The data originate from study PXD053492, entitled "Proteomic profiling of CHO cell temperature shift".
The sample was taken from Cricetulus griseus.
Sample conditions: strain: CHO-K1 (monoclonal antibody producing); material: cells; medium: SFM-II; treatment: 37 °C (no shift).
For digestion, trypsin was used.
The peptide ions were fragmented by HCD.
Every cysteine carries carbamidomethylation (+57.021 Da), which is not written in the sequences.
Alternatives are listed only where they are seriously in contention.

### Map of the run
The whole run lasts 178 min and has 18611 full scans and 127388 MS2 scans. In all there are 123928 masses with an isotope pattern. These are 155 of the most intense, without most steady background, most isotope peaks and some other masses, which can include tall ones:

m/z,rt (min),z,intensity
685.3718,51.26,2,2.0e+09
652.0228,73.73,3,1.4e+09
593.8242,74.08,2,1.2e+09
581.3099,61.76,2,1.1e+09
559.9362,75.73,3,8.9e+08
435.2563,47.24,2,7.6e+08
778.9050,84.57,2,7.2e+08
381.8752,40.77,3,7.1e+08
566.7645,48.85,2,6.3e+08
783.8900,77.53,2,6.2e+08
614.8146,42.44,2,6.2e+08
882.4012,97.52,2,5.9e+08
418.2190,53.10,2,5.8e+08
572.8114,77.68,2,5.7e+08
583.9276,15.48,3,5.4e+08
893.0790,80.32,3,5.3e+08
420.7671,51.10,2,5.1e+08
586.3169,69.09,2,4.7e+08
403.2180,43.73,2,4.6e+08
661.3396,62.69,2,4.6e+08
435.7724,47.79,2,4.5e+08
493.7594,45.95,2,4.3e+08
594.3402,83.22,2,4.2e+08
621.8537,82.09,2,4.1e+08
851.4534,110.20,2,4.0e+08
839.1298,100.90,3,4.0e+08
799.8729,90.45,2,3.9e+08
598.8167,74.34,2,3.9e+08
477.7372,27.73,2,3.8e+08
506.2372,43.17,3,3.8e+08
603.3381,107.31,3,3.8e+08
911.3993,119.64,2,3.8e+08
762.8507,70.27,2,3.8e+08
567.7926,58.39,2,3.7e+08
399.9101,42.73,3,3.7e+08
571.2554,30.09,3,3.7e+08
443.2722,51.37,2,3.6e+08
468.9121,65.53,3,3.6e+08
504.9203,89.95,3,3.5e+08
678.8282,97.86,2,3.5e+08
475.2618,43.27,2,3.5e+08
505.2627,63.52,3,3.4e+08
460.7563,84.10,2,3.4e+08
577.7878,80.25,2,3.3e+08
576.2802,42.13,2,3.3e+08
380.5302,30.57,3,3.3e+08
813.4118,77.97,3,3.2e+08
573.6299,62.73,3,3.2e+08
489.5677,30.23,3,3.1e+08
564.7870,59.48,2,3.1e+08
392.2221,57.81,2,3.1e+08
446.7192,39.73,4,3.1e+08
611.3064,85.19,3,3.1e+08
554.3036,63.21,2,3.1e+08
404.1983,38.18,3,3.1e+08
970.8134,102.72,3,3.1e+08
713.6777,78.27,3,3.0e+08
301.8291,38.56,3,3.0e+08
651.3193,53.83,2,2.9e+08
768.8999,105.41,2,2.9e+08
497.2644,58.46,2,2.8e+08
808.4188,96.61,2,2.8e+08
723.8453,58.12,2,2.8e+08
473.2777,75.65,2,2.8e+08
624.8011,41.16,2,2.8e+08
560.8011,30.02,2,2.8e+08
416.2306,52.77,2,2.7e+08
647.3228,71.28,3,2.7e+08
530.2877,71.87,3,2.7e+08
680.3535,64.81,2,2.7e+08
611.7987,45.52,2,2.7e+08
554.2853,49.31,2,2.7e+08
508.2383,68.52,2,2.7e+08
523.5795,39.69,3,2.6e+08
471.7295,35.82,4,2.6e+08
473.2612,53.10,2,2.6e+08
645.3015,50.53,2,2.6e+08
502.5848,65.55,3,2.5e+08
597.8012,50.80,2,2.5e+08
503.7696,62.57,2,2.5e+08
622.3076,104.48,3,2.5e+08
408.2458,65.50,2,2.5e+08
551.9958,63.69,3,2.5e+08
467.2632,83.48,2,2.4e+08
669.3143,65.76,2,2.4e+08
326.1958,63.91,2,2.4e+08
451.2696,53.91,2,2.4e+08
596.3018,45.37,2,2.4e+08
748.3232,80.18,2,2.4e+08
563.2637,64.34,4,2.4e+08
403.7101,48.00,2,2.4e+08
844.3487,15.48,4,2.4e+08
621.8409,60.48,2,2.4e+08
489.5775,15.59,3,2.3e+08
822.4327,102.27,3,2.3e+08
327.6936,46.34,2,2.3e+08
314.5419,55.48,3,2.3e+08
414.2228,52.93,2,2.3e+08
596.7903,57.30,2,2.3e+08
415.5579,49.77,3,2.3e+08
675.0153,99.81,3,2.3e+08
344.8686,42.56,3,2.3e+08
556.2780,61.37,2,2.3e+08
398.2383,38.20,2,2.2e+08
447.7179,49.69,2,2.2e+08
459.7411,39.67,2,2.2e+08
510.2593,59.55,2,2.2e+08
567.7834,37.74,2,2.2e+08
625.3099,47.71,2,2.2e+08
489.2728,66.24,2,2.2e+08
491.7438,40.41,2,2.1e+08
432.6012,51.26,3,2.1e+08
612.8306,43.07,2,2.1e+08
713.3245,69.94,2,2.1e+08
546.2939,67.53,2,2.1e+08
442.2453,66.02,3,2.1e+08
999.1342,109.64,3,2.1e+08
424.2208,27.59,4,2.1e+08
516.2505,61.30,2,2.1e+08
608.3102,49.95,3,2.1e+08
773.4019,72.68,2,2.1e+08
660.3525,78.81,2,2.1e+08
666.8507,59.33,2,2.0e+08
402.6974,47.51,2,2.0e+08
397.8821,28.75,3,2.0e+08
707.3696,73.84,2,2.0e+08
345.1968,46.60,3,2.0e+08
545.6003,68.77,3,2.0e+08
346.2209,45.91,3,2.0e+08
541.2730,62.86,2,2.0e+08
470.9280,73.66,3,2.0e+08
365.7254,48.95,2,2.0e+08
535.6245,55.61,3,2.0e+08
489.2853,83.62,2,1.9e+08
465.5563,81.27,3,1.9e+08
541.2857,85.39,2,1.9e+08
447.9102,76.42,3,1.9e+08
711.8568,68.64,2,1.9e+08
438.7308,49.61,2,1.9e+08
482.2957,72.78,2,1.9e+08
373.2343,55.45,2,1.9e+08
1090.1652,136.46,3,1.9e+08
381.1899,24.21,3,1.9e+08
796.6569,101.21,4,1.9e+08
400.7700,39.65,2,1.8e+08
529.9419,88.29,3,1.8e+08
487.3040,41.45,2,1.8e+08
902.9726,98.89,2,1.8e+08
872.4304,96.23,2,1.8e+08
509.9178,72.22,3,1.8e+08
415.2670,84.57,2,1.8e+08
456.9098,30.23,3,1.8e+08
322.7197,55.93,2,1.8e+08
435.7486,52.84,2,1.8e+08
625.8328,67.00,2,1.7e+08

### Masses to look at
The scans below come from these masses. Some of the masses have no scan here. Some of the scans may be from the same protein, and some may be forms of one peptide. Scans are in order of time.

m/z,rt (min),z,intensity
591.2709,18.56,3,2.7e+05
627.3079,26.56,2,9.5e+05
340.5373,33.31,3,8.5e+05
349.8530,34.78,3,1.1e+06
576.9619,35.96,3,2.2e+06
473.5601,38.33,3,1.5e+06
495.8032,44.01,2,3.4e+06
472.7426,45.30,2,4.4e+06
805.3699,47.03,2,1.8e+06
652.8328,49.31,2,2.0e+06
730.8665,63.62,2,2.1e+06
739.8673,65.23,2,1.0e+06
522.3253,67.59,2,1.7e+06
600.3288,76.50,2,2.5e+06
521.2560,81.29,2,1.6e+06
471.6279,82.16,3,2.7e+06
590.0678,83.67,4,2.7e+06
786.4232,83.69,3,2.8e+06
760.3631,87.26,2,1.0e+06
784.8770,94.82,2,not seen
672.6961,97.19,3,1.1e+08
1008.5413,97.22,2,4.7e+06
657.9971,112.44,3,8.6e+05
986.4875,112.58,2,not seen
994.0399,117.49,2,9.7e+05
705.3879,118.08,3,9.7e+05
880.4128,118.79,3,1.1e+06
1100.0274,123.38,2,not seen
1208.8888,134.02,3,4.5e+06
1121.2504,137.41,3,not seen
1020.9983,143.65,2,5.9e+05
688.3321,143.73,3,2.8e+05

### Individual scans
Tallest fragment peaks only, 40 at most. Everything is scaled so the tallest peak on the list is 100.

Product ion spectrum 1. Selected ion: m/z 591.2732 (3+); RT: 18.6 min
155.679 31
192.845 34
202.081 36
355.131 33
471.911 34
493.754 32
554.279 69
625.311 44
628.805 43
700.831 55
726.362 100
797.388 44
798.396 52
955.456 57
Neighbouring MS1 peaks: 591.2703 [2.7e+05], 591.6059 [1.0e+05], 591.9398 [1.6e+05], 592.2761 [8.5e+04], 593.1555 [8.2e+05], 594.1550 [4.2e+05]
Peak labels: 554.279 = y5+ | 625.311 = y6+ | 726.362 = y7+ | 797.388 = y8+ | 955.456 = y10+ | 202.081 = b3+ | 355.131 = b6-H2O+
Best hit: SGGGGGGSGAATSAATAGGQHR 90%
Source protein: Interferon-related developmental regulator 1 (Ifrd1, A0A8C2MY80)

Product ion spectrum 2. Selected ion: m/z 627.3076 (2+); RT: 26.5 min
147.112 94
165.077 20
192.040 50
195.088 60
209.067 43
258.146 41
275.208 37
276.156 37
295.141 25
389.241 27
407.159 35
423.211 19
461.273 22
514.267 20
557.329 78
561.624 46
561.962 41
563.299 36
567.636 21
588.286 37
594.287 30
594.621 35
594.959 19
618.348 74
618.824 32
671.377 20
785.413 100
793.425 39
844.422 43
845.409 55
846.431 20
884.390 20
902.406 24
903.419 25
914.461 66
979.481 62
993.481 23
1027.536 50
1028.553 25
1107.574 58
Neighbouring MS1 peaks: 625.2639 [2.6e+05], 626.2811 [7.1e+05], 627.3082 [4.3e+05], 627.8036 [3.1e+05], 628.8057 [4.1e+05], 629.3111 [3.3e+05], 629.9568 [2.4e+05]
Peak labels: none
Best hit: no confident match

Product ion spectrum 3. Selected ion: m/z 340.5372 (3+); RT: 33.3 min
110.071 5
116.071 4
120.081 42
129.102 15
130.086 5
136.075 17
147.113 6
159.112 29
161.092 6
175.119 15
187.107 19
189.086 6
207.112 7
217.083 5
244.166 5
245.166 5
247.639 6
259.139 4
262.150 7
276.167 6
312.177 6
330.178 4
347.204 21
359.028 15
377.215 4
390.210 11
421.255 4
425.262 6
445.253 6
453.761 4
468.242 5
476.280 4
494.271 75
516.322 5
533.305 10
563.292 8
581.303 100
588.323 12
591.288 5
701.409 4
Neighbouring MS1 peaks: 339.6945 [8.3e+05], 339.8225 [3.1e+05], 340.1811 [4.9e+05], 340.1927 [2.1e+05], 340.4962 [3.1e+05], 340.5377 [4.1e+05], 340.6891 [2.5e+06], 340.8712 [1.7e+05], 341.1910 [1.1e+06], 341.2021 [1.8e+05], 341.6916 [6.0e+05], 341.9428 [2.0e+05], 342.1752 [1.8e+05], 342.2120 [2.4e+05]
Peak labels: 175.119 = y1+ | 262.150 = y2+ | 390.210 = y3+ | 453.761 = y7++ | 445.253 = y7-NH3++ | 120.081 = imm. F
Best hit: IKQFLQSR 99%
Source protein: Signal transducer and activator of transcription (I79_011713, G3HLW9)

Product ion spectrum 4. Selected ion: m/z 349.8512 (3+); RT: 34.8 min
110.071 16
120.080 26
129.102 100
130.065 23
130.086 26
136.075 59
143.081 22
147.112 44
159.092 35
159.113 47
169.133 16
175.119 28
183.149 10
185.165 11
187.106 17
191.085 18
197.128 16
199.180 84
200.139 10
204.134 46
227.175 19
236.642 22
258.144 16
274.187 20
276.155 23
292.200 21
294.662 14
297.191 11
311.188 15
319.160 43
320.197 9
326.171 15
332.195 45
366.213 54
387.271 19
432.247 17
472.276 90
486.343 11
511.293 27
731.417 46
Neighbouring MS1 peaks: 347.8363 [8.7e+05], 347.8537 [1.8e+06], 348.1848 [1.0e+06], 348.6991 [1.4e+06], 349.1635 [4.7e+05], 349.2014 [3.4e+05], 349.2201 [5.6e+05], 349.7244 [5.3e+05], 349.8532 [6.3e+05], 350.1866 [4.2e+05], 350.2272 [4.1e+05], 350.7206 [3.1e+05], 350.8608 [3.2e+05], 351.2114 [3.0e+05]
Peak labels: 147.112 = y1+ | 432.247 = y4+ | 731.417 = y6+ | 366.213 = y6++ | 129.102 = y1-H2O+ | 130.086 = y1-NH3+ | 159.092 = imm. W
Best hit: RCIWSTPK 90%
Source protein: Peptidyl-prolyl cis-trans isomerase A (H671_2g6961, A0A061IDC7)

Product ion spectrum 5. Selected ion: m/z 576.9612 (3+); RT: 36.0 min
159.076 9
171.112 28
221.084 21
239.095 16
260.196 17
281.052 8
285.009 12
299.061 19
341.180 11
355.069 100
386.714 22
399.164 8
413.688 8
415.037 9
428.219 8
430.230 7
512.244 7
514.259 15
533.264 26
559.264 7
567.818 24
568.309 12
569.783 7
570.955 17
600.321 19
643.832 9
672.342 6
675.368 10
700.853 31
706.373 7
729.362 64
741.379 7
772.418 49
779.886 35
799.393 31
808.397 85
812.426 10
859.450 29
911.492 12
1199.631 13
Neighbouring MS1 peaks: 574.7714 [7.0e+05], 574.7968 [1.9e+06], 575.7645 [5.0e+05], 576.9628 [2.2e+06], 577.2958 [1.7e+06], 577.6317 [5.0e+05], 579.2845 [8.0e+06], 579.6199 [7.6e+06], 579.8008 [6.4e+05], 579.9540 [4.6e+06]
Peak labels: 260.196 = y2+ | 675.368 = y6+ | 772.418 = y7+ | 386.714 = y7++ | 859.450 = y8+ | 430.230 = y8++ | 1199.631 = y11+ | 600.321 = y11++ | 643.832 = y12++ | 672.342 = y13++ | 700.853 = y14++ | 729.362 = y15++ | 779.886 = y16++ | 808.397 = y17++ | 171.112 = b2+ | 799.393 = y17-H2O++ | 512.244 = b7-H2O+ | 570.955 = parent-H2O+++ | 159.076 = internal GT | 341.180 = internal PDK
Best hit: LGTGGGSPDKSPSAQELK 99%
Source protein: E3 ubiquitin-protein ligase CHIP (A0A8C2MRQ3)

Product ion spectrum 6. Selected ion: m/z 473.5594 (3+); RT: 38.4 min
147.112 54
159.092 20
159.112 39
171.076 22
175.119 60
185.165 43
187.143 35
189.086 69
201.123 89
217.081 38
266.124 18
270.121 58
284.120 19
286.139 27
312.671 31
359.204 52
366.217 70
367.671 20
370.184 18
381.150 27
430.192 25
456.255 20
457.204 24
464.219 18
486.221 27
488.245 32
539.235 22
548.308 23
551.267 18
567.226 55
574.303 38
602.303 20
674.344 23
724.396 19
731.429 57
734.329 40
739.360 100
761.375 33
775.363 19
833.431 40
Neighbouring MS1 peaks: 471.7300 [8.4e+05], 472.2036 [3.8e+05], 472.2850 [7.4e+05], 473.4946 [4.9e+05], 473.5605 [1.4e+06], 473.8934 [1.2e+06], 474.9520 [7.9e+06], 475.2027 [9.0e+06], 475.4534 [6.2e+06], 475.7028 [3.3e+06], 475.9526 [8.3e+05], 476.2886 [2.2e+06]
Peak labels: 175.119 = y1+ | 674.344 = y5+ | 551.267 = y9++ | 217.081 = b2+ | 486.221 = y8-NH3++ | 189.086 = a2+
Best hit: SETLQADHFNTR 40%
Source protein: Disco-interacting protein 2 homolog B isoform X2 (Dip2b, A0A9J7F6K9), if the peptide is right

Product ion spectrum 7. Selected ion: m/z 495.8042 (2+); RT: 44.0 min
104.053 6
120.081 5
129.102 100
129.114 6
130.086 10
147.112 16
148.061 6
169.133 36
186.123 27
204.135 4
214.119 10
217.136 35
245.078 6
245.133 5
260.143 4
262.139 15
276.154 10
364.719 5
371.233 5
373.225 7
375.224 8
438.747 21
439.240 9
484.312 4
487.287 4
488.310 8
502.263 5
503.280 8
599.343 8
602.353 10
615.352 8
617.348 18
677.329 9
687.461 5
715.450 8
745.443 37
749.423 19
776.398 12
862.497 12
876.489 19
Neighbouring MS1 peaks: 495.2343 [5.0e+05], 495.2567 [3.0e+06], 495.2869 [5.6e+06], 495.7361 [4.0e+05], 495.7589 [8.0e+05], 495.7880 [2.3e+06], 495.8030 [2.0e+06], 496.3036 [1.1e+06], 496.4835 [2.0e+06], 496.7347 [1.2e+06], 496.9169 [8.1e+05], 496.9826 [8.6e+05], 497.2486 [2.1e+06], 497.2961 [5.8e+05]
Peak labels: 147.112 = y1+ | 749.423 = y6+ | 862.497 = y7+ | 371.233 = b3+ | 502.263 = b4+ | 129.102 = y1-H2O+ | 130.086 = y1-NH3+ | 602.353 = y5-H2O+ | 487.287 = parent-NH3++ | 104.053 = imm. M
Best hit: KLEMKTLK 85%
Source protein: FAST kinase domain-containing protein 2 (Fastkd2, G3HDK4)
Looks chimeric with: LMKEILDK, charge 2, m/z 495.29; its peaks: 262.139 = y2+ | 373.225 = b3+ | 375.224 = y3+ | 615.352 = b5+ | 617.348 = y5+ | 745.443 = y6+

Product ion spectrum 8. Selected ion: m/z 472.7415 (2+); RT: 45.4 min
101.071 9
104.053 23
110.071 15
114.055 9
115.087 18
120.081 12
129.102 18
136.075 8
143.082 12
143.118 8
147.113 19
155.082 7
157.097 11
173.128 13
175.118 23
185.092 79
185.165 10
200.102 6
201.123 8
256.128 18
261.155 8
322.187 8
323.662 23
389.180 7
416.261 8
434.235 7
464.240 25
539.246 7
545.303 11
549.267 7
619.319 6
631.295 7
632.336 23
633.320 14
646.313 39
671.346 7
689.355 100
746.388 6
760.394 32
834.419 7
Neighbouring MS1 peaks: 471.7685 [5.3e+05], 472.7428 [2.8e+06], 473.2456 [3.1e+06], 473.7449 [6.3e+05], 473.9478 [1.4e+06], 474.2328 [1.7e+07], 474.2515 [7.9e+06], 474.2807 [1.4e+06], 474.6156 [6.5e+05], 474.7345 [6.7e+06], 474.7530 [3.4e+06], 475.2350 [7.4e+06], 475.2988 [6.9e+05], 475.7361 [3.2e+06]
Peak labels: 175.118 = y1+ | 416.261 = y3+ | 545.303 = y4+ | 632.336 = y5+ | 689.355 = y6+ | 760.394 = y7+ | 114.055 = b1+ | 185.092 = b2+ | 256.128 = b3+ | 671.346 = y6-H2O+ | 157.097 = a2+ | 115.087 = internal AA-CO | 143.082 = internal AA | 200.102 = internal AAG | 101.071 = imm. Q
Best hit: (+42.01)-AAAGSEQLR 99%
Source protein: Pyrroline-5-carboxylate reductase 3 (H671_2g6372, A0A061IHT0)

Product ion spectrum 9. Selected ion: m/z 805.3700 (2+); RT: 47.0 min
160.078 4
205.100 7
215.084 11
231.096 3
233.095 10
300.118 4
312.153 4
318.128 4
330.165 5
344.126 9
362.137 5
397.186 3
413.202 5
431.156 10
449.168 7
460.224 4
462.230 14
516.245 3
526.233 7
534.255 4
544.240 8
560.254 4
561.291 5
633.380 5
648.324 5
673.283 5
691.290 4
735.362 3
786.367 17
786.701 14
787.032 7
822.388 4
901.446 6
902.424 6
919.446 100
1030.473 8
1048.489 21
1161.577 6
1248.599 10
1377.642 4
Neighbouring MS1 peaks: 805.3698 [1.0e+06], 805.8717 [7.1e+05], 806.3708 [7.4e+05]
Peak labels: 462.230 = y5+ | 561.291 = y6+ | 648.324 = y7+ | 735.362 = y8+ | 822.388 = y9+ | 919.446 = y10+ | 460.224 = y10++ | 1048.489 = y11+ | 1161.577 = y12+ | 1248.599 = y13+ | 1377.642 = y14+ | 233.095 = b2+ | 362.137 = b3+ | 449.168 = b4+ | 691.290 = b6+ | 901.446 = y10-H2O+ | 902.424 = y10-NH3+ | 1030.473 = y11-H2O+ | 215.084 = b2-H2O+ | 344.126 = b3-H2O+ | 431.156 = b4-H2O+ | 544.240 = b5-H2O+ | 673.283 = b6-H2O+ | 205.100 = a2+ | 231.096 = internal TE | 300.118 = internal TES-H2O | 312.153 = internal ESL-H2O | 318.128 = internal TES | 330.165 = internal ESL
Best hit: MTESLEPSSSVGSNGK 99%
Source protein: Ras-related protein Rab-3 (LOC100755455, A0A9J7FSM1)

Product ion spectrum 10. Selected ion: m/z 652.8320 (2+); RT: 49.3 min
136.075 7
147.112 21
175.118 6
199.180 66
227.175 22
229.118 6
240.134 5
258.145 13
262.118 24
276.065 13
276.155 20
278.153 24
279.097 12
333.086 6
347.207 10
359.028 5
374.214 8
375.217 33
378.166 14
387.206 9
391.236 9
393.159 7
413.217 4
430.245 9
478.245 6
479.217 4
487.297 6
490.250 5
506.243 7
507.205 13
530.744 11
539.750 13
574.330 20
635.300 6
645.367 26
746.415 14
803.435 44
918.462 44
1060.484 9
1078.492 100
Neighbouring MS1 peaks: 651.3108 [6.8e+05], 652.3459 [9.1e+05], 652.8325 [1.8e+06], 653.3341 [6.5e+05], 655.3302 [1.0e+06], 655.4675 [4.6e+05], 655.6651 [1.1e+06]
Peak labels: 175.118 = y1+ | 374.214 = y3+ | 487.297 = y4+ | 574.330 = y5+ | 645.367 = y6+ | 746.415 = y7+ | 803.435 = y8+ | 918.462 = y9+ | 1078.492 = y10+ | 539.750 = y10++ | 227.175 = b2+ | 387.206 = b3+ | 1060.484 = y10-H2O+ | 530.744 = y10-H2O++ | 199.180 = a2+ | 276.065 = internal CD | 333.086 = internal CDG
Best hit: IICDGTASIQAR 99%
Source protein: Interferon-related developmental regulator 1 (Ifrd1, A0A8C2MY80)

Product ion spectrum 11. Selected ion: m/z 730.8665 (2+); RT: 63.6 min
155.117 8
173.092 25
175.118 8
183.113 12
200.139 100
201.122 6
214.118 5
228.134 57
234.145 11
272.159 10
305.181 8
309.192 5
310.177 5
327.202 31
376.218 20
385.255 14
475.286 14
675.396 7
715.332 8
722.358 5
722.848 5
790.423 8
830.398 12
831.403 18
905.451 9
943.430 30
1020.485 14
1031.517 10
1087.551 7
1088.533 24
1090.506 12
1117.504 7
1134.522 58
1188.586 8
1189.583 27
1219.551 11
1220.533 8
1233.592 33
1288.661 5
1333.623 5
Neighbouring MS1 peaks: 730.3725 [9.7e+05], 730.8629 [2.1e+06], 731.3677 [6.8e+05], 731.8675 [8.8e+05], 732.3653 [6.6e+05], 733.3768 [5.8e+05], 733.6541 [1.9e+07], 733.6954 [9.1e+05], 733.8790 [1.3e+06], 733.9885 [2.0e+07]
Peak labels: 234.145 = y2+ | 305.181 = y3+ | 376.218 = y4+ | 475.286 = y5+ | 675.396 = y7+ | 790.423 = y8+ | 905.451 = y9+ | 1020.485 = y10+ | 1134.522 = y11+ | 1233.592 = y12+ | 228.134 = b2+ | 327.202 = b3+ | 1117.504 = y11-NH3+ | 309.192 = b3-H2O+ | 310.177 = b3-NH3+ | 200.139 = a2+ | 183.113 = internal SI-H2O | 201.122 = internal SI | 214.118 = internal VN
Best hit: NLVNDDDSIVAASK 99%
Source protein: Ubiquitin-protein ligase E3A (Ube3a, A0A9J7FMM9)

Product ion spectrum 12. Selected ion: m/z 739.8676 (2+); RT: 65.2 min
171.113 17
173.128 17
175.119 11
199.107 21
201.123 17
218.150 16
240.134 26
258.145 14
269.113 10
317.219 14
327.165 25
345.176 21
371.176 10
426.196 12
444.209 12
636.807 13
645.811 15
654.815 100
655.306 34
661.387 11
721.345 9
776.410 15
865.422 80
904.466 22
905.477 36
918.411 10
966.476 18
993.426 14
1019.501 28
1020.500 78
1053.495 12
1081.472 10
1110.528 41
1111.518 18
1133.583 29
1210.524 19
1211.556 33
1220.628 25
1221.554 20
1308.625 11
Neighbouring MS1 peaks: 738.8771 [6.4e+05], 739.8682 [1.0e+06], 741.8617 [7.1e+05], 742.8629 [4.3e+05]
Peak labels: 865.422 = y7+ | 966.476 = y8+ | 1053.495 = y9+ | 1110.528 = y10+ | 1211.556 = y11+ | 1308.625 = y12+ | 654.815 = y12++ | 171.113 = b2+ | 258.145 = y2-NH3+ | 645.811 = y12-H2O++ | 444.209 = internal PTGST
Best hit: GLPTGSTPLGCYQK 90%
Source protein: Glucosamine-6-phosphate isomerase (Gnpda1, A0A8C2N460)

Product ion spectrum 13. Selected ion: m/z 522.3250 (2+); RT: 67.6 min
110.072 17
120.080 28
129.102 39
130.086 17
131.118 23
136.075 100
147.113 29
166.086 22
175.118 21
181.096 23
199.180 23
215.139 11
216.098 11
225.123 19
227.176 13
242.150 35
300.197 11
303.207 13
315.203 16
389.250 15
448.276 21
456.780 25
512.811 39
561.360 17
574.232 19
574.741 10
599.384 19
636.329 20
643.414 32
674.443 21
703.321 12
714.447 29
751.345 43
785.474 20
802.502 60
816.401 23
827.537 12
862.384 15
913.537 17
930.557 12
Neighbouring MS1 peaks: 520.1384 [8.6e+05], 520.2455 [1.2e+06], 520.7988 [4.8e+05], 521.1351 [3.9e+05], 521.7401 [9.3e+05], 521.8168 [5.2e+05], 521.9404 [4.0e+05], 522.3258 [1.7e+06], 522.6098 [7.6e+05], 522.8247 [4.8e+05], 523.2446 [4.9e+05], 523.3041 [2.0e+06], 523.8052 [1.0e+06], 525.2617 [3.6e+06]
Peak labels: 147.113 = y1+ | 448.276 = y4+ | 561.360 = y5+ | 674.443 = y6+ | 802.502 = y7+ | 930.557 = y8+ | 242.150 = b2+ | 129.102 = y1-H2O+ | 130.086 = y1-NH3+ | 785.474 = y7-NH3+ | 913.537 = y8-NH3+ | 456.780 = y8-H2O++ | 225.123 = b2-NH3+
Best hit: IQQLLSTLK 99%
Source protein: Disco-interacting protein 2 homolog B isoform X2 (Dip2b, A0A9J7F6K9)

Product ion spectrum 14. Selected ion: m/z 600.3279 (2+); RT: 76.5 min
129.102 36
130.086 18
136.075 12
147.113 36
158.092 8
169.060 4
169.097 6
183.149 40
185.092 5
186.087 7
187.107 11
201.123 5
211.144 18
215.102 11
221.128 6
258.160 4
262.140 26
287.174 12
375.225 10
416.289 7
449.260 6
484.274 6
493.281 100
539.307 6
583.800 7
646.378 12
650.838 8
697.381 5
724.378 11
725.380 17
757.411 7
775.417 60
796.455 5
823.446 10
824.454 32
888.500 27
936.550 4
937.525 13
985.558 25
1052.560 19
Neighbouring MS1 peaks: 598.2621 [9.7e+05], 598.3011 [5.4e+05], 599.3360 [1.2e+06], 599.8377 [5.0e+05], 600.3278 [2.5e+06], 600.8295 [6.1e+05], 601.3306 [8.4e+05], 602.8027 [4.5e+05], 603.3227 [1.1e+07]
Peak labels: 147.113 = y1+ | 416.289 = y4+ | 646.378 = y6+ | 775.417 = y7+ | 888.500 = y8+ | 985.558 = y9+ | 493.281 = y9++ | 215.102 = b2+ | 129.102 = y1-H2O+ | 130.086 = y1-NH3+ | 757.411 = y7-H2O+ | 484.274 = y9-H2O++ | 187.107 = a2+ | 183.149 = internal PI-CO | 211.144 = internal PI
Best hit: VDPIETELGVK 99%
Source protein: Ubiquitin-protein ligase E3A (Ube3a, A0A9J7FMM9)

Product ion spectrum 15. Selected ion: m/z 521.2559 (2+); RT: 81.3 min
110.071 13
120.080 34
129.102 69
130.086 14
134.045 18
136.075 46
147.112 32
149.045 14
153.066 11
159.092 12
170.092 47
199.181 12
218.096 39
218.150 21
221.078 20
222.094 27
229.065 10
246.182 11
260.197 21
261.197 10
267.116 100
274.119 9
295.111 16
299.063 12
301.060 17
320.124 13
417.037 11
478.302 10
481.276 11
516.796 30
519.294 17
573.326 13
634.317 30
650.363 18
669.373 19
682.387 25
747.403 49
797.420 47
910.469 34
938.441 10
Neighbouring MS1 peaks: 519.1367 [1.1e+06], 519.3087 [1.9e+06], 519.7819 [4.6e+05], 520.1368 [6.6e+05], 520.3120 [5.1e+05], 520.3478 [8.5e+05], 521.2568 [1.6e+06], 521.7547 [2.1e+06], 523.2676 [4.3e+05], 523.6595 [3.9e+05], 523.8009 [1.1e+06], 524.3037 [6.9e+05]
Peak labels: 147.112 = y1+ | 246.182 = y2+ | 519.294 = y4+ | 634.317 = y5+ | 747.403 = y6+ | 910.469 = y7+ | 295.111 = b2+ | 129.102 = y1-H2O+ | 130.086 = y1-NH3+ | 267.116 = a2+ | 136.075 = imm. Y | 159.092 = imm. W
Best hit: MYIDSWVK 99%
Source protein: Interferon-related developmental regulator 1 (Ifrd1, A0A8C2MY80)

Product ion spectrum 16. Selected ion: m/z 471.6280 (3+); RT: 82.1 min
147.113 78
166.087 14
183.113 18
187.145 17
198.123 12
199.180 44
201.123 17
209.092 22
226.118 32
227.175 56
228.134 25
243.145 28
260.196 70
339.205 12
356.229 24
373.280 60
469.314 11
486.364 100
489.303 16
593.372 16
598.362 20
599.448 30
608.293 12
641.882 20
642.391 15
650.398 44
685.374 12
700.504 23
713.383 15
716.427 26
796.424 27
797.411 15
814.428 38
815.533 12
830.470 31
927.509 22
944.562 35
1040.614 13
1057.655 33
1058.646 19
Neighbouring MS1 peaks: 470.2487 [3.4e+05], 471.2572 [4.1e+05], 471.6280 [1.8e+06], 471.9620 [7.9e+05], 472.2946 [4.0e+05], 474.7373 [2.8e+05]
Peak labels: 147.113 = y1+ | 260.196 = y2+ | 373.280 = y3+ | 187.145 = y3++ | 486.364 = y4+ | 599.448 = y5+ | 700.504 = y6+ | 815.533 = y7+ | 944.562 = y8+ | 1057.655 = y9+ | 593.372 = y10++ | 650.398 = y11++ | 228.134 = b2+ | 356.229 = b3+ | 469.314 = b4+ | 598.362 = b5+ | 713.383 = b6+ | 814.428 = b7+ | 927.509 = b8+ | 1040.614 = b9+ | 641.882 = y11-NH3++ | 339.205 = b3-NH3+ | 796.424 = b7-H2O+ | 797.411 = b7-NH3+ | 199.180 = internal II-CO | 227.175 = internal II | 243.145 = internal NK
Best hit: LNKLEDTIILIK 99%
Source protein: Protein arginine N-methyltransferase 3 (Prmt3, A0A8C2QFL4)

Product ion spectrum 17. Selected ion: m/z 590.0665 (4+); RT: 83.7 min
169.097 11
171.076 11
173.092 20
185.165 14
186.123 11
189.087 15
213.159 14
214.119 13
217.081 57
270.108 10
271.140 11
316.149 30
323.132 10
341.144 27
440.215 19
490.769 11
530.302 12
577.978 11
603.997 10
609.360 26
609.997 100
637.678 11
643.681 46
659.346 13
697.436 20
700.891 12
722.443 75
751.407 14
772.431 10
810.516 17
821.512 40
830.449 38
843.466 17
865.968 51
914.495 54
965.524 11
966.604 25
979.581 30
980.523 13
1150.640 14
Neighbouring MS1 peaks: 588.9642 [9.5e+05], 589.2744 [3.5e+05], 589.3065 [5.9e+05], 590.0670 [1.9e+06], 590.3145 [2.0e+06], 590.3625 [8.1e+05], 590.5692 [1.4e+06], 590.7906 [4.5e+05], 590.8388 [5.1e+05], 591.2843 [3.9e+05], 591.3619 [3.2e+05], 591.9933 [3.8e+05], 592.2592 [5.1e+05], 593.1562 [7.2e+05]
Peak labels: 530.302 = y5+ | 659.346 = y6+ | 772.431 = y7+ | 843.466 = y8+ | 980.523 = y9+ | 490.769 = y9++ | 1150.640 = y11+ | 700.891 = y13++ | 751.407 = y14++ | 830.449 = y16++ | 865.968 = y17++ | 643.681 = y19+++ | 217.081 = b2+ | 316.149 = b3+ | 914.495 = b18++ | 609.997 = b18+++ | 189.087 = a2+ | 169.097 = internal PA | 185.165 = internal VL-CO | 213.159 = internal VL
Best hit: TDVLTPAGTTIHGLHALEQGGLR 99%
Source protein: Pyrroline-5-carboxylate reductase 3 (H671_2g6372, A0A061IHT0)
Looks chimeric with: EASAVLFTITK, charge 2, m/z 590.33; its peaks: 609.360 = y5+ | 722.443 = y6+ | 821.512 = y7+ | 979.581 = y9+

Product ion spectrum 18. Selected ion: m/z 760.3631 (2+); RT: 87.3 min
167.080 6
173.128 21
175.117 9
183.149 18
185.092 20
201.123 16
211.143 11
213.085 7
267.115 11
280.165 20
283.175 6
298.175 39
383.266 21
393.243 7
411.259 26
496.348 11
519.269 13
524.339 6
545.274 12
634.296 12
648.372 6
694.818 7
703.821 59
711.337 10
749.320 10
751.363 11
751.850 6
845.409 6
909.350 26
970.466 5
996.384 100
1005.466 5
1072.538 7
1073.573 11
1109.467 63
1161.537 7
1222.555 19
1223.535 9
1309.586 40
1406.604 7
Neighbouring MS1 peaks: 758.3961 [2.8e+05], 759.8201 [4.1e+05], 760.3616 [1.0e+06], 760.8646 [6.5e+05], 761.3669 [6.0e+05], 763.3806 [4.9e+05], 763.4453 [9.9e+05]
Peak labels: 175.117 = y1+ | 519.269 = y4+ | 634.296 = y5+ | 749.320 = y6+ | 909.350 = y7+ | 996.384 = y8+ | 1109.467 = y9+ | 1222.555 = y10+ | 1309.586 = y11+ | 703.821 = y12++ | 211.143 = b2+ | 298.175 = b3+ | 411.259 = b4+ | 524.339 = b5+ | 694.818 = y12-H2O++ | 280.165 = b3-H2O+ | 183.149 = a2+ | 383.266 = a4+ | 496.348 = a5+ | 751.363 = parent-H2O++ | 751.850 = parent-NH3++ | 167.080 = internal PS-H2O | 173.128 = internal SL-CO | 185.092 = internal PS | 201.123 = internal SL
Best hit: LPSLLSCDDVNMR 99%
Source protein: Interferon-related developmental regulator 1 (Ifrd1, A0A8C2MY80)

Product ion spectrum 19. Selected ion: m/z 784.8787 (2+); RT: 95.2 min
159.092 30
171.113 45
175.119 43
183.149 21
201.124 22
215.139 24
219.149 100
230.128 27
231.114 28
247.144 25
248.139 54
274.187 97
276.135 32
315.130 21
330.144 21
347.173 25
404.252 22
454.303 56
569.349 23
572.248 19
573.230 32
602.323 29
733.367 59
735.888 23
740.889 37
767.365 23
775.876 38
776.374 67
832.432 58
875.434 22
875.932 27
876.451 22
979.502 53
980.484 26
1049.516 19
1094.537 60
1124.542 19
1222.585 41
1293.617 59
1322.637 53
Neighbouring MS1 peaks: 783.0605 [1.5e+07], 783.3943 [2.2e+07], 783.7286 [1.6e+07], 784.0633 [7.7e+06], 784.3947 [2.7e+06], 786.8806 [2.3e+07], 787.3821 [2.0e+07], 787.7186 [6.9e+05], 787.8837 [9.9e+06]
Peak labels: 175.119 = y1+ | 274.187 = y2+ | 602.323 = y5+ | 733.367 = y6+ | 832.432 = y7+ | 979.502 = y8+ | 1094.537 = y9+ | 1222.585 = y10+ | 1293.617 = y11+ | 276.135 = b2+ | 347.173 = b3+ | 330.144 = b3-NH3+ | 572.248 = b5-H2O+ | 573.230 = b5-NH3+ | 248.139 = a2+ | 775.876 = parent-H2O++ | 776.374 = parent-NH3++ | 219.149 = internal FV-CO | 231.114 = internal VM | 247.144 = internal FV | 315.130 = internal AQD
Best hit: QFAQDFVMNVDVR 99%
Source protein: Protein arginine N-methyltransferase 3 (Prmt3, A0A8C2QFL4)

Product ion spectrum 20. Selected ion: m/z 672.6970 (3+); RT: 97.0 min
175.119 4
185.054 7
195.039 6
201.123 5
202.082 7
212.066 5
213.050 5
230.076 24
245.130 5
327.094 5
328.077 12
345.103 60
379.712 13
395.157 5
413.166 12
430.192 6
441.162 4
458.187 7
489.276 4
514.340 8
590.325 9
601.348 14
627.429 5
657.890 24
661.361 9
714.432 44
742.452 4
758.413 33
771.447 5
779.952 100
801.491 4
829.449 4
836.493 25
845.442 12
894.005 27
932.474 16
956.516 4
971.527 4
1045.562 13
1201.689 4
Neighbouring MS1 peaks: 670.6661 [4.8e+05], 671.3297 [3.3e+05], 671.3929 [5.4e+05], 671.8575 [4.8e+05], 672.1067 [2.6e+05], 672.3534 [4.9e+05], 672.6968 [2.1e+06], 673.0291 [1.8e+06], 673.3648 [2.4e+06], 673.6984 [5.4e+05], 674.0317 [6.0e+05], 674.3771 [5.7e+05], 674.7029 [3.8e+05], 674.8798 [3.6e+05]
Peak labels: 175.119 = y1+ | 489.276 = y4+ | 590.325 = y5+ | 1201.689 = y11+ | 601.348 = y11++ | 657.890 = y12++ | 714.432 = y13++ | 779.952 = y14++ | 836.493 = y15++ | 894.005 = y16++ | 230.076 = b2+ | 345.103 = b3+ | 458.187 = b4+ | 212.066 = b2-H2O+ | 213.050 = b2-NH3+ | 327.094 = b3-H2O+ | 328.077 = b3-NH3+ | 441.162 = b4-NH3+ | 202.082 = a2+ | 430.192 = a4+ | 201.123 = internal VT | 245.130 = internal IM
Best hit: DNDIMLIKLASP(+15.99)VTLNSR 95%
Source protein: trypsin (I79_011403, G3HL18)

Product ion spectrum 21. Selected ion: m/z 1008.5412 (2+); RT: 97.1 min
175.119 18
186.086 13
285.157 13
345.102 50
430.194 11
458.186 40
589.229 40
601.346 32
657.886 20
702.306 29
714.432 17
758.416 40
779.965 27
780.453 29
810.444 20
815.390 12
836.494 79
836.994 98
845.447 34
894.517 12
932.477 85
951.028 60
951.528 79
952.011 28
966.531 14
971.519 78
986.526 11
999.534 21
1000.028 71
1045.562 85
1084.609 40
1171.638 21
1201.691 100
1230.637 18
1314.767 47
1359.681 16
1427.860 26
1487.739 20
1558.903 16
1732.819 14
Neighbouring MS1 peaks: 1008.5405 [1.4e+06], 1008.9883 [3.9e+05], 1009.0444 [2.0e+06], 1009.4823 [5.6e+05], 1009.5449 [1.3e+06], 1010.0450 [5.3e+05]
Same neutral mass as scan 20, in a different charge state and at about the same time. Recurring here: scan 20's b4+, y1+, y11+, y11++, y12++, y13++, y14++ and y15++.
Peak labels: 175.119 = y1+ | 1201.691 = y11+ | 601.346 = y11++ | 1314.767 = y12+ | 657.886 = y12++ | 1427.860 = y13+ | 714.432 = y13++ | 1558.903 = y14+ | 779.965 = y14++ | 836.494 = y15++ | 951.028 = y17++ | 345.102 = b3+ | 458.186 = b4+ | 589.229 = b5+ | 702.306 = b6+ | 815.390 = b7+ | 430.194 = a4+ | 999.534 = parent-H2O++ | 1000.028 = parent-NH3++ | 836.994 = y15++ 13C | 951.528 = y17++ 13C
Best hit: DNDIMLIKLASP(+15.99)VTLNSR 70%
Source protein: trypsin (I79_011403, G3HL18), if the peptide is right

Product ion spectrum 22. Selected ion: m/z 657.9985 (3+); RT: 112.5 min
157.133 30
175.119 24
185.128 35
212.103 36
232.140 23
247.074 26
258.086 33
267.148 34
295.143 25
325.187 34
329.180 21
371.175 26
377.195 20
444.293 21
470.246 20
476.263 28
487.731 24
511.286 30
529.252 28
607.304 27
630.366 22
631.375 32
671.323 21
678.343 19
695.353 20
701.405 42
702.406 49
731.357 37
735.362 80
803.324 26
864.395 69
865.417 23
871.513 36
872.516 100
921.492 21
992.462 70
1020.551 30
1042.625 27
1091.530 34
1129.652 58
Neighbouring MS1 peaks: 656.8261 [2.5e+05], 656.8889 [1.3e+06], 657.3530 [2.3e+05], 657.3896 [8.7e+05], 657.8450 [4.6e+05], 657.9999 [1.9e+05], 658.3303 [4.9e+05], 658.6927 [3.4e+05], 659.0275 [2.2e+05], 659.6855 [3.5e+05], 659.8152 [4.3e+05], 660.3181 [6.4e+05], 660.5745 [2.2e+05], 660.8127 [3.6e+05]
Peak labels: 175.119 = y1+ | 377.195 = y3+ | 476.263 = y4+ | 607.304 = y5+ | 678.343 = y6+ | 735.362 = y7+ | 992.462 = y9+ | 1091.530 = y10+ | 731.357 = y13++ | 511.286 = b5+ | 487.731 = y9-H2O++ | 325.187 = internal PNL | 371.175 = internal LPC | 470.246 = internal PCIV | 695.353 = internal PNLPCI
Best hit: VSPNLPCIVQEGAMVMAR 99%
Source protein: Pyrroline-5-carboxylate reductase 3 (H671_2g6372, A0A061IHT0)

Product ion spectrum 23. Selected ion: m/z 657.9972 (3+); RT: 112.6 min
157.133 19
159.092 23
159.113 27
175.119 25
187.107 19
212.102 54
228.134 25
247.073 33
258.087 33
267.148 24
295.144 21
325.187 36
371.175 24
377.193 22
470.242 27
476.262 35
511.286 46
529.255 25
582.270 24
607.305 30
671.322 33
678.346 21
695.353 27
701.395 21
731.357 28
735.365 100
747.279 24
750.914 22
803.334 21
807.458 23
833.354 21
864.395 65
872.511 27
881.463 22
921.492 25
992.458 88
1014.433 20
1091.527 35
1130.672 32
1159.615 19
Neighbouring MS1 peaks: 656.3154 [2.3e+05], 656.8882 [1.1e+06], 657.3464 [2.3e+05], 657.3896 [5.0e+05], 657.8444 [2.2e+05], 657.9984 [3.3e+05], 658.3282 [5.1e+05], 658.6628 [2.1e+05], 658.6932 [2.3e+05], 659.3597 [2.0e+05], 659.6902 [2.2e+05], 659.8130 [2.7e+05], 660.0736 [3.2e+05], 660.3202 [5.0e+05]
The same precursor as scan 22 and at about the same time. Shared peaks include scan 22's y3+, y4+, y5+, y6+, y7+, y9+, y10+ and y13++.
Peak labels: 175.119 = y1+ | 377.193 = y3+ | 476.262 = y4+ | 607.305 = y5+ | 678.346 = y6+ | 735.365 = y7+ | 864.395 = y8+ | 992.458 = y9+ | 1091.527 = y10+ | 731.357 = y13++ | 187.107 = b2+ | 511.286 = b5+ | 881.463 = b8+ | 159.113 = a2+ | 212.102 = internal PN | 228.134 = internal NL | 325.187 = internal PNL | 371.175 = internal LPC | 470.242 = internal PCIV | 582.270 = internal PNLPC | 695.353 = internal PNLPCI
Best hit: VSPNLPCIVQEGAMVMAR 99%
Source protein: Pyrroline-5-carboxylate reductase 3 (H671_2g6372, A0A061IHT0)

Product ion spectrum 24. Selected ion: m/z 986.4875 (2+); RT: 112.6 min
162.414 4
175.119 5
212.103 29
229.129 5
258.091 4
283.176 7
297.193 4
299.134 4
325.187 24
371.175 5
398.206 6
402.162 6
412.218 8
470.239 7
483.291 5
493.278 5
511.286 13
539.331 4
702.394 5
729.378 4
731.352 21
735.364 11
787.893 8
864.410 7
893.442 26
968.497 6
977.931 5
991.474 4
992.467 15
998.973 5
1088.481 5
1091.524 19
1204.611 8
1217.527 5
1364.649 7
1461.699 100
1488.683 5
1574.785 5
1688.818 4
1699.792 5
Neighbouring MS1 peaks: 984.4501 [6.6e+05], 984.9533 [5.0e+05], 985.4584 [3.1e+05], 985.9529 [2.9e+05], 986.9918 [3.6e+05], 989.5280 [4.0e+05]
Same neutral mass as scan 23, at another charge and at about the same time. Shared peaks include that scan's b5+, y1+, y7+, y8+, y9+, y10+ and y13++.
Peak labels: 175.119 = y1+ | 735.364 = y7+ | 864.410 = y8+ | 992.467 = y9+ | 1091.524 = y10+ | 1204.611 = y11+ | 1364.649 = y12+ | 1461.699 = y13+ | 731.352 = y13++ | 1574.785 = y14+ | 787.893 = y14++ | 1688.818 = y15+ | 893.442 = y16++ | 398.206 = b4+ | 511.286 = b5+ | 229.129 = y2-NH3+ | 493.278 = b5-H2O+ | 483.291 = a5+ | 212.103 = internal PN | 258.091 = internal PC | 299.134 = internal SPN | 325.187 = internal PNL | 371.175 = internal LPC | 412.218 = internal SPNL | 470.239 = internal PCIV
Best hit: VSPNLPCIVQEGAMVMAR 99%
Source protein: Pyrroline-5-carboxylate reductase 3 (H671_2g6372, A0A061IHT0)

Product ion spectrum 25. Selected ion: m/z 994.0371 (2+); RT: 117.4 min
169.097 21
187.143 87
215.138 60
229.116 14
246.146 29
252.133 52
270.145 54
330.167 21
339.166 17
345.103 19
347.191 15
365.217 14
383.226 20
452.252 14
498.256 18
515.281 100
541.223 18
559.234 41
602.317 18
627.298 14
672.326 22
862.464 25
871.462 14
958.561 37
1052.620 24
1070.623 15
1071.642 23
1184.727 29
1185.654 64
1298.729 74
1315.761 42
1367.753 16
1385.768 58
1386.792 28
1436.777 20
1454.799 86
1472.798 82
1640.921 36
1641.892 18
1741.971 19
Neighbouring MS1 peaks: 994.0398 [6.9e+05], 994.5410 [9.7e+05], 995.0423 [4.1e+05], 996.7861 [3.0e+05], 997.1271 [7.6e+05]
Peak labels: 246.146 = y2+ | 347.191 = y3+ | 958.561 = y9+ | 1071.642 = y10+ | 1184.727 = y11+ | 1315.761 = y12+ | 215.138 = b2+ | 330.167 = b3+ | 559.234 = b5+ | 672.326 = b6+ | 1640.921 = b15+ | 1741.971 = b16+ | 871.462 = b16++ | 229.116 = y2-NH3+ | 1298.729 = y12-NH3+ | 541.223 = b5-H2O+ | 862.464 = b16-H2O++ | 187.143 = a2+ | 345.103 = internal DND
Best hit: TLDNDIMLIKLASP(+15.99)VTLN 65%
Source protein: trypsin (I79_011403, G3HL18), if the peptide is right

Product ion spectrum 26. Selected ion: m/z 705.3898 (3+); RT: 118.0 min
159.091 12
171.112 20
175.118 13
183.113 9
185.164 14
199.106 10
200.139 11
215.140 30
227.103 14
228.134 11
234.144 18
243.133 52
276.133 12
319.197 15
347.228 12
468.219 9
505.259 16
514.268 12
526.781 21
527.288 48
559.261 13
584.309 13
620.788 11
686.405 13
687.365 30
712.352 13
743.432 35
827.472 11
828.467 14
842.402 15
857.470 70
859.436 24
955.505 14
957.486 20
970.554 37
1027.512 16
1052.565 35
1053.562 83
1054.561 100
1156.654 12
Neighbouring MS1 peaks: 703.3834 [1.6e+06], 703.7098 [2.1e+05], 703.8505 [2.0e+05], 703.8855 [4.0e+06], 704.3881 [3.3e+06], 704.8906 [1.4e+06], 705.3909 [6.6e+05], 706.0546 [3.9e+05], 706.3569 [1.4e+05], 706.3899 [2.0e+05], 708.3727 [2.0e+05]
Peak labels: 234.144 = y2+ | 347.228 = y3+ | 686.405 = y6+ | 743.432 = y7+ | 857.470 = y8+ | 970.554 = y9+ | 1156.654 = y11+ | 171.112 = b2+ | 584.309 = b6+ | 712.352 = b8+ | 859.436 = b9+ | 842.402 = b9-NH3+ | 1027.512 = b11-H2O+ | 228.134 = internal VGA | 276.133 = internal GAF
Best hit: AVANEVGAFVSVINGPEIISK 99%
Source protein: ATPase family gene 2 protein homolog A (Spata5, G3HTL1)

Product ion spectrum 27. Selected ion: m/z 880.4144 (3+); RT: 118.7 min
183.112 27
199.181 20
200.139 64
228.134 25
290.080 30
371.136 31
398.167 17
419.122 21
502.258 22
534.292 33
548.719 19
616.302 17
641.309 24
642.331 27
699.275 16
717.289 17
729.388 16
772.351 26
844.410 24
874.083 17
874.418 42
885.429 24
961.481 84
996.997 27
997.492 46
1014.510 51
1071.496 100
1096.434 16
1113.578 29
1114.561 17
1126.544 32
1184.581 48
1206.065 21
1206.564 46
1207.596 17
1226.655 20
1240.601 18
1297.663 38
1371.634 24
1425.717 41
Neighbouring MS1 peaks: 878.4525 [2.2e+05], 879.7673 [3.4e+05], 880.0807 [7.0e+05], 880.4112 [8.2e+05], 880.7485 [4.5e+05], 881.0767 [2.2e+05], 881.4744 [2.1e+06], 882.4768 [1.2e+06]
Peak labels: 641.309 = y5+ | 772.351 = y6+ | 885.429 = y7+ | 1071.496 = y9+ | 1184.581 = y10+ | 1297.663 = y11+ | 1425.717 = y12+ | 961.481 = y17++ | 996.997 = y18++ | 1206.065 = y21++ | 228.134 = b2+ | 717.289 = b6+ | 371.136 = b3-NH3+ | 699.275 = b6-H2O+ | 1096.434 = b10-H2O+ | 200.139 = a2+ | 874.083 = parent-H2O+++ | 290.080 = internal CE | 398.167 = internal APDN | 419.122 = internal CEE | 874.418 = parent-H2O+++ 13C | 997.492 = y18++ 13C | 1206.564 = y21++ 13C
Best hit: QVCEEAPDNAVQLLGELMNQSHR isolated at M+1 90%
Source protein: N-acetylgalactosamine kinase (H671_6g15682, A0A061I297)

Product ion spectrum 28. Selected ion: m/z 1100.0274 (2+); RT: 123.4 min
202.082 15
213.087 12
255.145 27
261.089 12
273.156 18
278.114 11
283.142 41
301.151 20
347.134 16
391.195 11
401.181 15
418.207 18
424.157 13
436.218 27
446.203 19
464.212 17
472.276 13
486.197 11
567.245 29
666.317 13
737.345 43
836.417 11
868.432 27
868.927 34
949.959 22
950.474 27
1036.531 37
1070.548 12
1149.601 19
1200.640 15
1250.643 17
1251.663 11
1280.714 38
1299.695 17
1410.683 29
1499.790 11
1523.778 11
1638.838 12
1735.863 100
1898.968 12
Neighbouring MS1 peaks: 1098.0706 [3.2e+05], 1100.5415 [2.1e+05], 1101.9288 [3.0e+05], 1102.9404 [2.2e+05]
Peak labels: 567.245 = y5+ | 666.317 = y6+ | 737.345 = y7+ | 836.417 = y8+ | 1036.531 = y10+ | 1149.601 = y11+ | 1250.643 = y12+ | 1410.683 = y13+ | 1523.778 = y14+ | 1638.838 = y15+ | 1735.863 = y16+ | 868.432 = y16++ | 949.959 = y17++ | 202.082 = b3+ | 301.151 = b4+ | 464.212 = b5+ | 283.142 = b4-H2O+ | 446.203 = b5-H2O+ | 273.156 = a4+ | 436.218 = a5+ | 213.087 = internal PD | 486.197 = internal PDIC | 868.927 = y16++ 13C
Best hit: GGSVYPDICTISLVAVSDMSK 90%
Source protein: Protein arginine N-methyltransferase 3 (Prmt3, A0A8C2QFL4)

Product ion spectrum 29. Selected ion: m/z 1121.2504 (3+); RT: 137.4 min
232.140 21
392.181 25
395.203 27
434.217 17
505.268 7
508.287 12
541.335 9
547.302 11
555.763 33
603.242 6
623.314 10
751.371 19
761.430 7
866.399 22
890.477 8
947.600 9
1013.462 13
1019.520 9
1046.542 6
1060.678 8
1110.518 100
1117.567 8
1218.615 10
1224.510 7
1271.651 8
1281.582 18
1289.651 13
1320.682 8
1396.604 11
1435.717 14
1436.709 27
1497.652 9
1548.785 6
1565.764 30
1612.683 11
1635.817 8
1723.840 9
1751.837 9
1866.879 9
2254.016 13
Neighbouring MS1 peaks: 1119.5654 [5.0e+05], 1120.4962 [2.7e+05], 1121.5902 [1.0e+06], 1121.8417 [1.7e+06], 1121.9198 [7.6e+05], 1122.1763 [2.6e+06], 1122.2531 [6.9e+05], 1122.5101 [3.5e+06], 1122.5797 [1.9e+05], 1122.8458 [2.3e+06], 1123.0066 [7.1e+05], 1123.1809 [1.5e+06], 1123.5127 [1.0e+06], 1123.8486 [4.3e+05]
Peak labels: 434.217 = y4+ | 547.302 = y5+ | 761.430 = y7+ | 890.477 = y8+ | 1019.520 = y9+ | 1320.682 = y12+ | 1435.717 = y13+ | 1548.785 = y14+ | 1635.817 = y15+ | 541.335 = b5+ | 947.600 = b9+ | 1060.678 = b10+
Best hit: AILKDPPVILYDEATSSLDSITEETILGAMR 90%
Source protein: Iron-sulfur clusters transporter ABCB7, mitochondrial (Abcb7, A0A8C2MFD7)
Looks chimeric with: DLYLASVFHATAFEWDTDGNPFDQDIYGR, charge 3, m/z 1121.84; its peaks: 232.140 = y2+ | 392.181 = b3+ | 395.203 = y3+ | 505.268 = b4+ | 508.287 = y4+ | 623.314 = y5+ | 751.371 = y6+ | 866.399 = y7+ | 1013.462 = y8+ | 1110.518 = y9+ | 1117.567 = b10+ | 1218.615 = b11+ | 1281.582 = y11+ | 1289.651 = b12+ | 1497.652 = y13+ | 1565.764 = b14+ | 1612.683 = y14+ | 1751.837 = b15+ | 1866.879 = b16+ | 2254.016 = b20+

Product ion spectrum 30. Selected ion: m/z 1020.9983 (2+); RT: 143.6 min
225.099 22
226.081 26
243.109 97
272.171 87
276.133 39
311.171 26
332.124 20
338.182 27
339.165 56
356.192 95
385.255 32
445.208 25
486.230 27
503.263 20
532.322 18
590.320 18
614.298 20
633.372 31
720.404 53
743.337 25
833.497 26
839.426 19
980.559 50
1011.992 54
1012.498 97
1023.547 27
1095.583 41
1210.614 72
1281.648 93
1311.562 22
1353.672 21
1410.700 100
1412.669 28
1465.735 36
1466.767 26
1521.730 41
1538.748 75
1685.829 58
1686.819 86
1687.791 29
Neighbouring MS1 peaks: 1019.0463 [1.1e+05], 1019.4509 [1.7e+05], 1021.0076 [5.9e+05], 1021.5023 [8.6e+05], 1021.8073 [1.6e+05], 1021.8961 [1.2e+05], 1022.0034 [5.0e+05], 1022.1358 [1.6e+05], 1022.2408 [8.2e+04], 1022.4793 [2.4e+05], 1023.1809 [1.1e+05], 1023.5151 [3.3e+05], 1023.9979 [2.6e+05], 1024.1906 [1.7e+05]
Peak labels: 272.171 = y2+ | 385.255 = y3+ | 532.322 = y4+ | 633.372 = y5+ | 720.404 = y6+ | 833.497 = y7+ | 980.559 = y8+ | 1095.583 = y9+ | 1210.614 = y10+ | 1281.648 = y11+ | 1410.700 = y12+ | 1538.748 = y13+ | 1685.829 = y14+ | 243.109 = b2+ | 356.192 = b3+ | 503.263 = b4+ | 1521.730 = y13-NH3+ | 225.099 = b2-H2O+ | 226.081 = b2-NH3+ | 338.182 = b3-H2O+ | 339.165 = b3-NH3+ | 486.230 = b4-NH3+ | 614.298 = b5-NH3+ | 743.337 = b6-NH3+ | 1011.992 = parent-H2O++ | 1012.498 = parent-NH3++ | 276.133 = internal FQ | 1686.819 = y14+ 13C
Best hit: QNLFQEADDFLSTFLPR 99%
Source protein: Proteasome activator complex subunit 2 (Psme2, G3HDE3)

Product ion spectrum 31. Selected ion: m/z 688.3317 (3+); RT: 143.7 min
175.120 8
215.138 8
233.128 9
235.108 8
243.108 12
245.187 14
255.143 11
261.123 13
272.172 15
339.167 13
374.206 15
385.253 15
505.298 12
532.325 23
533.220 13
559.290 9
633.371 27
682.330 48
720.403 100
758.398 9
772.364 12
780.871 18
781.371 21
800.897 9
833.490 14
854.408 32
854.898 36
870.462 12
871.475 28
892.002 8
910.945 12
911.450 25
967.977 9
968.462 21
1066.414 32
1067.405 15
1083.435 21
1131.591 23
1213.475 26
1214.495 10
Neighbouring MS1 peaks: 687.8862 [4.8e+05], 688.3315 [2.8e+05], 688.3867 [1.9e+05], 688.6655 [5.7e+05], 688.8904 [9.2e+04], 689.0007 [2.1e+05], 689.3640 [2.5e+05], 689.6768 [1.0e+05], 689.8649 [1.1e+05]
Against scan 30, this peptide measures about 21.99 Da heavier. The peaks in common include that scan's b2+, y2+, y3+, y4+, y5+, y6+ and y7+.
Peak labels: 175.120 = y1+ | 272.172 = y2+ | 385.253 = y3+ | 532.325 = y4+ | 633.371 = y5+ | 720.403 = y6+ | 833.490 = y7+ | 559.290 = y9++ | 780.871 = y13++ | 854.408 = y14++ | 910.945 = y15++ | 967.977 = y16++ | 243.108 = b2+ | 1083.435 = b9+ | 255.143 = y2-NH3+ | 772.364 = y13-NH3++ | 339.167 = b3-NH3+ | 1066.414 = b9-NH3+ | 1213.475 = b10-NH3+ | 682.330 = parent-H2O+++ | 781.371 = y13++ 13C | 911.450 = y15++ 13C
Best hit: QNLFQEADDFLSTFLPR and a sodium ion in place of a proton (+21.982 Da), position not fixed by the fragments 90%
Source protein: Proteasome activator complex subunit 2 (Psme2, G3HDE3)

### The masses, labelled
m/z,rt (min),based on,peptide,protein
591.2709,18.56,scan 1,SGGGGGGSGAATSAATAGGQHR,Ifrd1
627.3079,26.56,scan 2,not assigned,-
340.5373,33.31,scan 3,IKQFLQSR,Signal transducer and activator of transcription (G3HLW9)
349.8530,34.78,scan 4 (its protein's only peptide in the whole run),RCIWSTPK,Peptidyl-prolyl cis-trans isomerase A (A0A061IDC7) (rests on one peptide)
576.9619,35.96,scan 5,LGTGGGSPDKSPSAQELK,E3 ubiquitin-protein ligase CHIP (A0A8C2MRQ3)
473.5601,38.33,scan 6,SETLQADHFNTR (only a guess),"Dip2b, if the peptide is right"
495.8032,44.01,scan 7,KLEMKTLK,Fastkd2
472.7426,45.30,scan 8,(+42.01)-AAAGSEQLR,Pyrroline-5-carboxylate reductase 3 (A0A061IHT0)
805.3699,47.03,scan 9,MTESLEPSSSVGSNGK,Ras-related protein Rab-3 (A0A9J7FSM1)
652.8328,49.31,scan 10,IICDGTASIQAR,Ifrd1
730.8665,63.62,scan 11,NLVNDDDSIVAASK,Ube3a
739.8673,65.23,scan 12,GLPTGSTPLGCYQK,Gnpda1
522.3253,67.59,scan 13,IQQLLSTLK,Dip2b
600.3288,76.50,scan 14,VDPIETELGVK,Ube3a
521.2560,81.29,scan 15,MYIDSWVK,Ifrd1
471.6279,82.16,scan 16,LNKLEDTIILIK,Prmt3
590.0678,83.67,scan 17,TDVLTPAGTTIHGLHALEQGGLR,Pyrroline-5-carboxylate reductase 3 (A0A061IHT0)
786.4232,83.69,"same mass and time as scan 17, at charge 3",TDVLTPAGTTIHGLHALEQGGLR,Pyrroline-5-carboxylate reductase 3 (A0A061IHT0)
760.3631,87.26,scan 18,LPSLLSCDDVNMR,Ifrd1
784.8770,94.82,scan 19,QFAQDFVMNVDVR,Prmt3
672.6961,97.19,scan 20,DNDIMLIKLASP(+15.99)VTLNSR,trypsin (G3HL18)
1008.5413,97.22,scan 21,DNDIMLIKLASP(+15.99)VTLNSR (uncertain),"trypsin (G3HL18), if the peptide is right"
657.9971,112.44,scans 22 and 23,VSPNLPCIVQEGAMVMAR,Pyrroline-5-carboxylate reductase 3 (A0A061IHT0)
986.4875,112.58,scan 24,VSPNLPCIVQEGAMVMAR,Pyrroline-5-carboxylate reductase 3 (A0A061IHT0)
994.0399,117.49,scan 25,TLDNDIMLIKLASP(+15.99)VTLN (uncertain),"trypsin (G3HL18), if the peptide is right"
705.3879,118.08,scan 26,AVANEVGAFVSVINGPEIISK,Spata5
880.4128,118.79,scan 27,QVCEEAPDNAVQLLGELMNQSHR isolated at M+1,N-acetylgalactosamine kinase (A0A061I297)
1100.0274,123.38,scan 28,GGSVYPDICTISLVAVSDMSK,Prmt3
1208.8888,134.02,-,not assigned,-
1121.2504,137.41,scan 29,AILKDPPVILYDEATSSLDSITEETILGAMR,Abcb7
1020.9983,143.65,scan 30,QNLFQEADDFLSTFLPR,Psme2
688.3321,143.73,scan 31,QNLFQEADDFLSTFLPR + a sodium ion in place of a proton (+21.982 Da) (site open),Psme2

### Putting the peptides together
- Scans 1, 10, 15 and 18: 4 peptides of Interferon-related developmental regulator 1 (Ifrd1, A0A8C2MY80). These scans cover residues 13-34, 174-185, 269-281 and 361-368 of its 449 residues.
- Scans 8, 17, 22, 23 and 24: 3 peptides of Pyrroline-5-carboxylate reductase 3 (H671_2g6372, A0A061IHT0). These scans cover residues 2-10, 144-161 and 253-275 of its 295 residues.
- Scans 11 and 14: 2 peptides of Ubiquitin-protein ligase E3A (Ube3a, A0A9J7FMM9). These scans cover residues 397-410 and 462-472 of its 912 residues.
- Scans 16, 19 and 28: 3 peptides of Protein arginine N-methyltransferase 3 (Prmt3, A0A8C2QFL4). These scans cover residues 184-196, 294-305 and 350-370 of its 526 residues.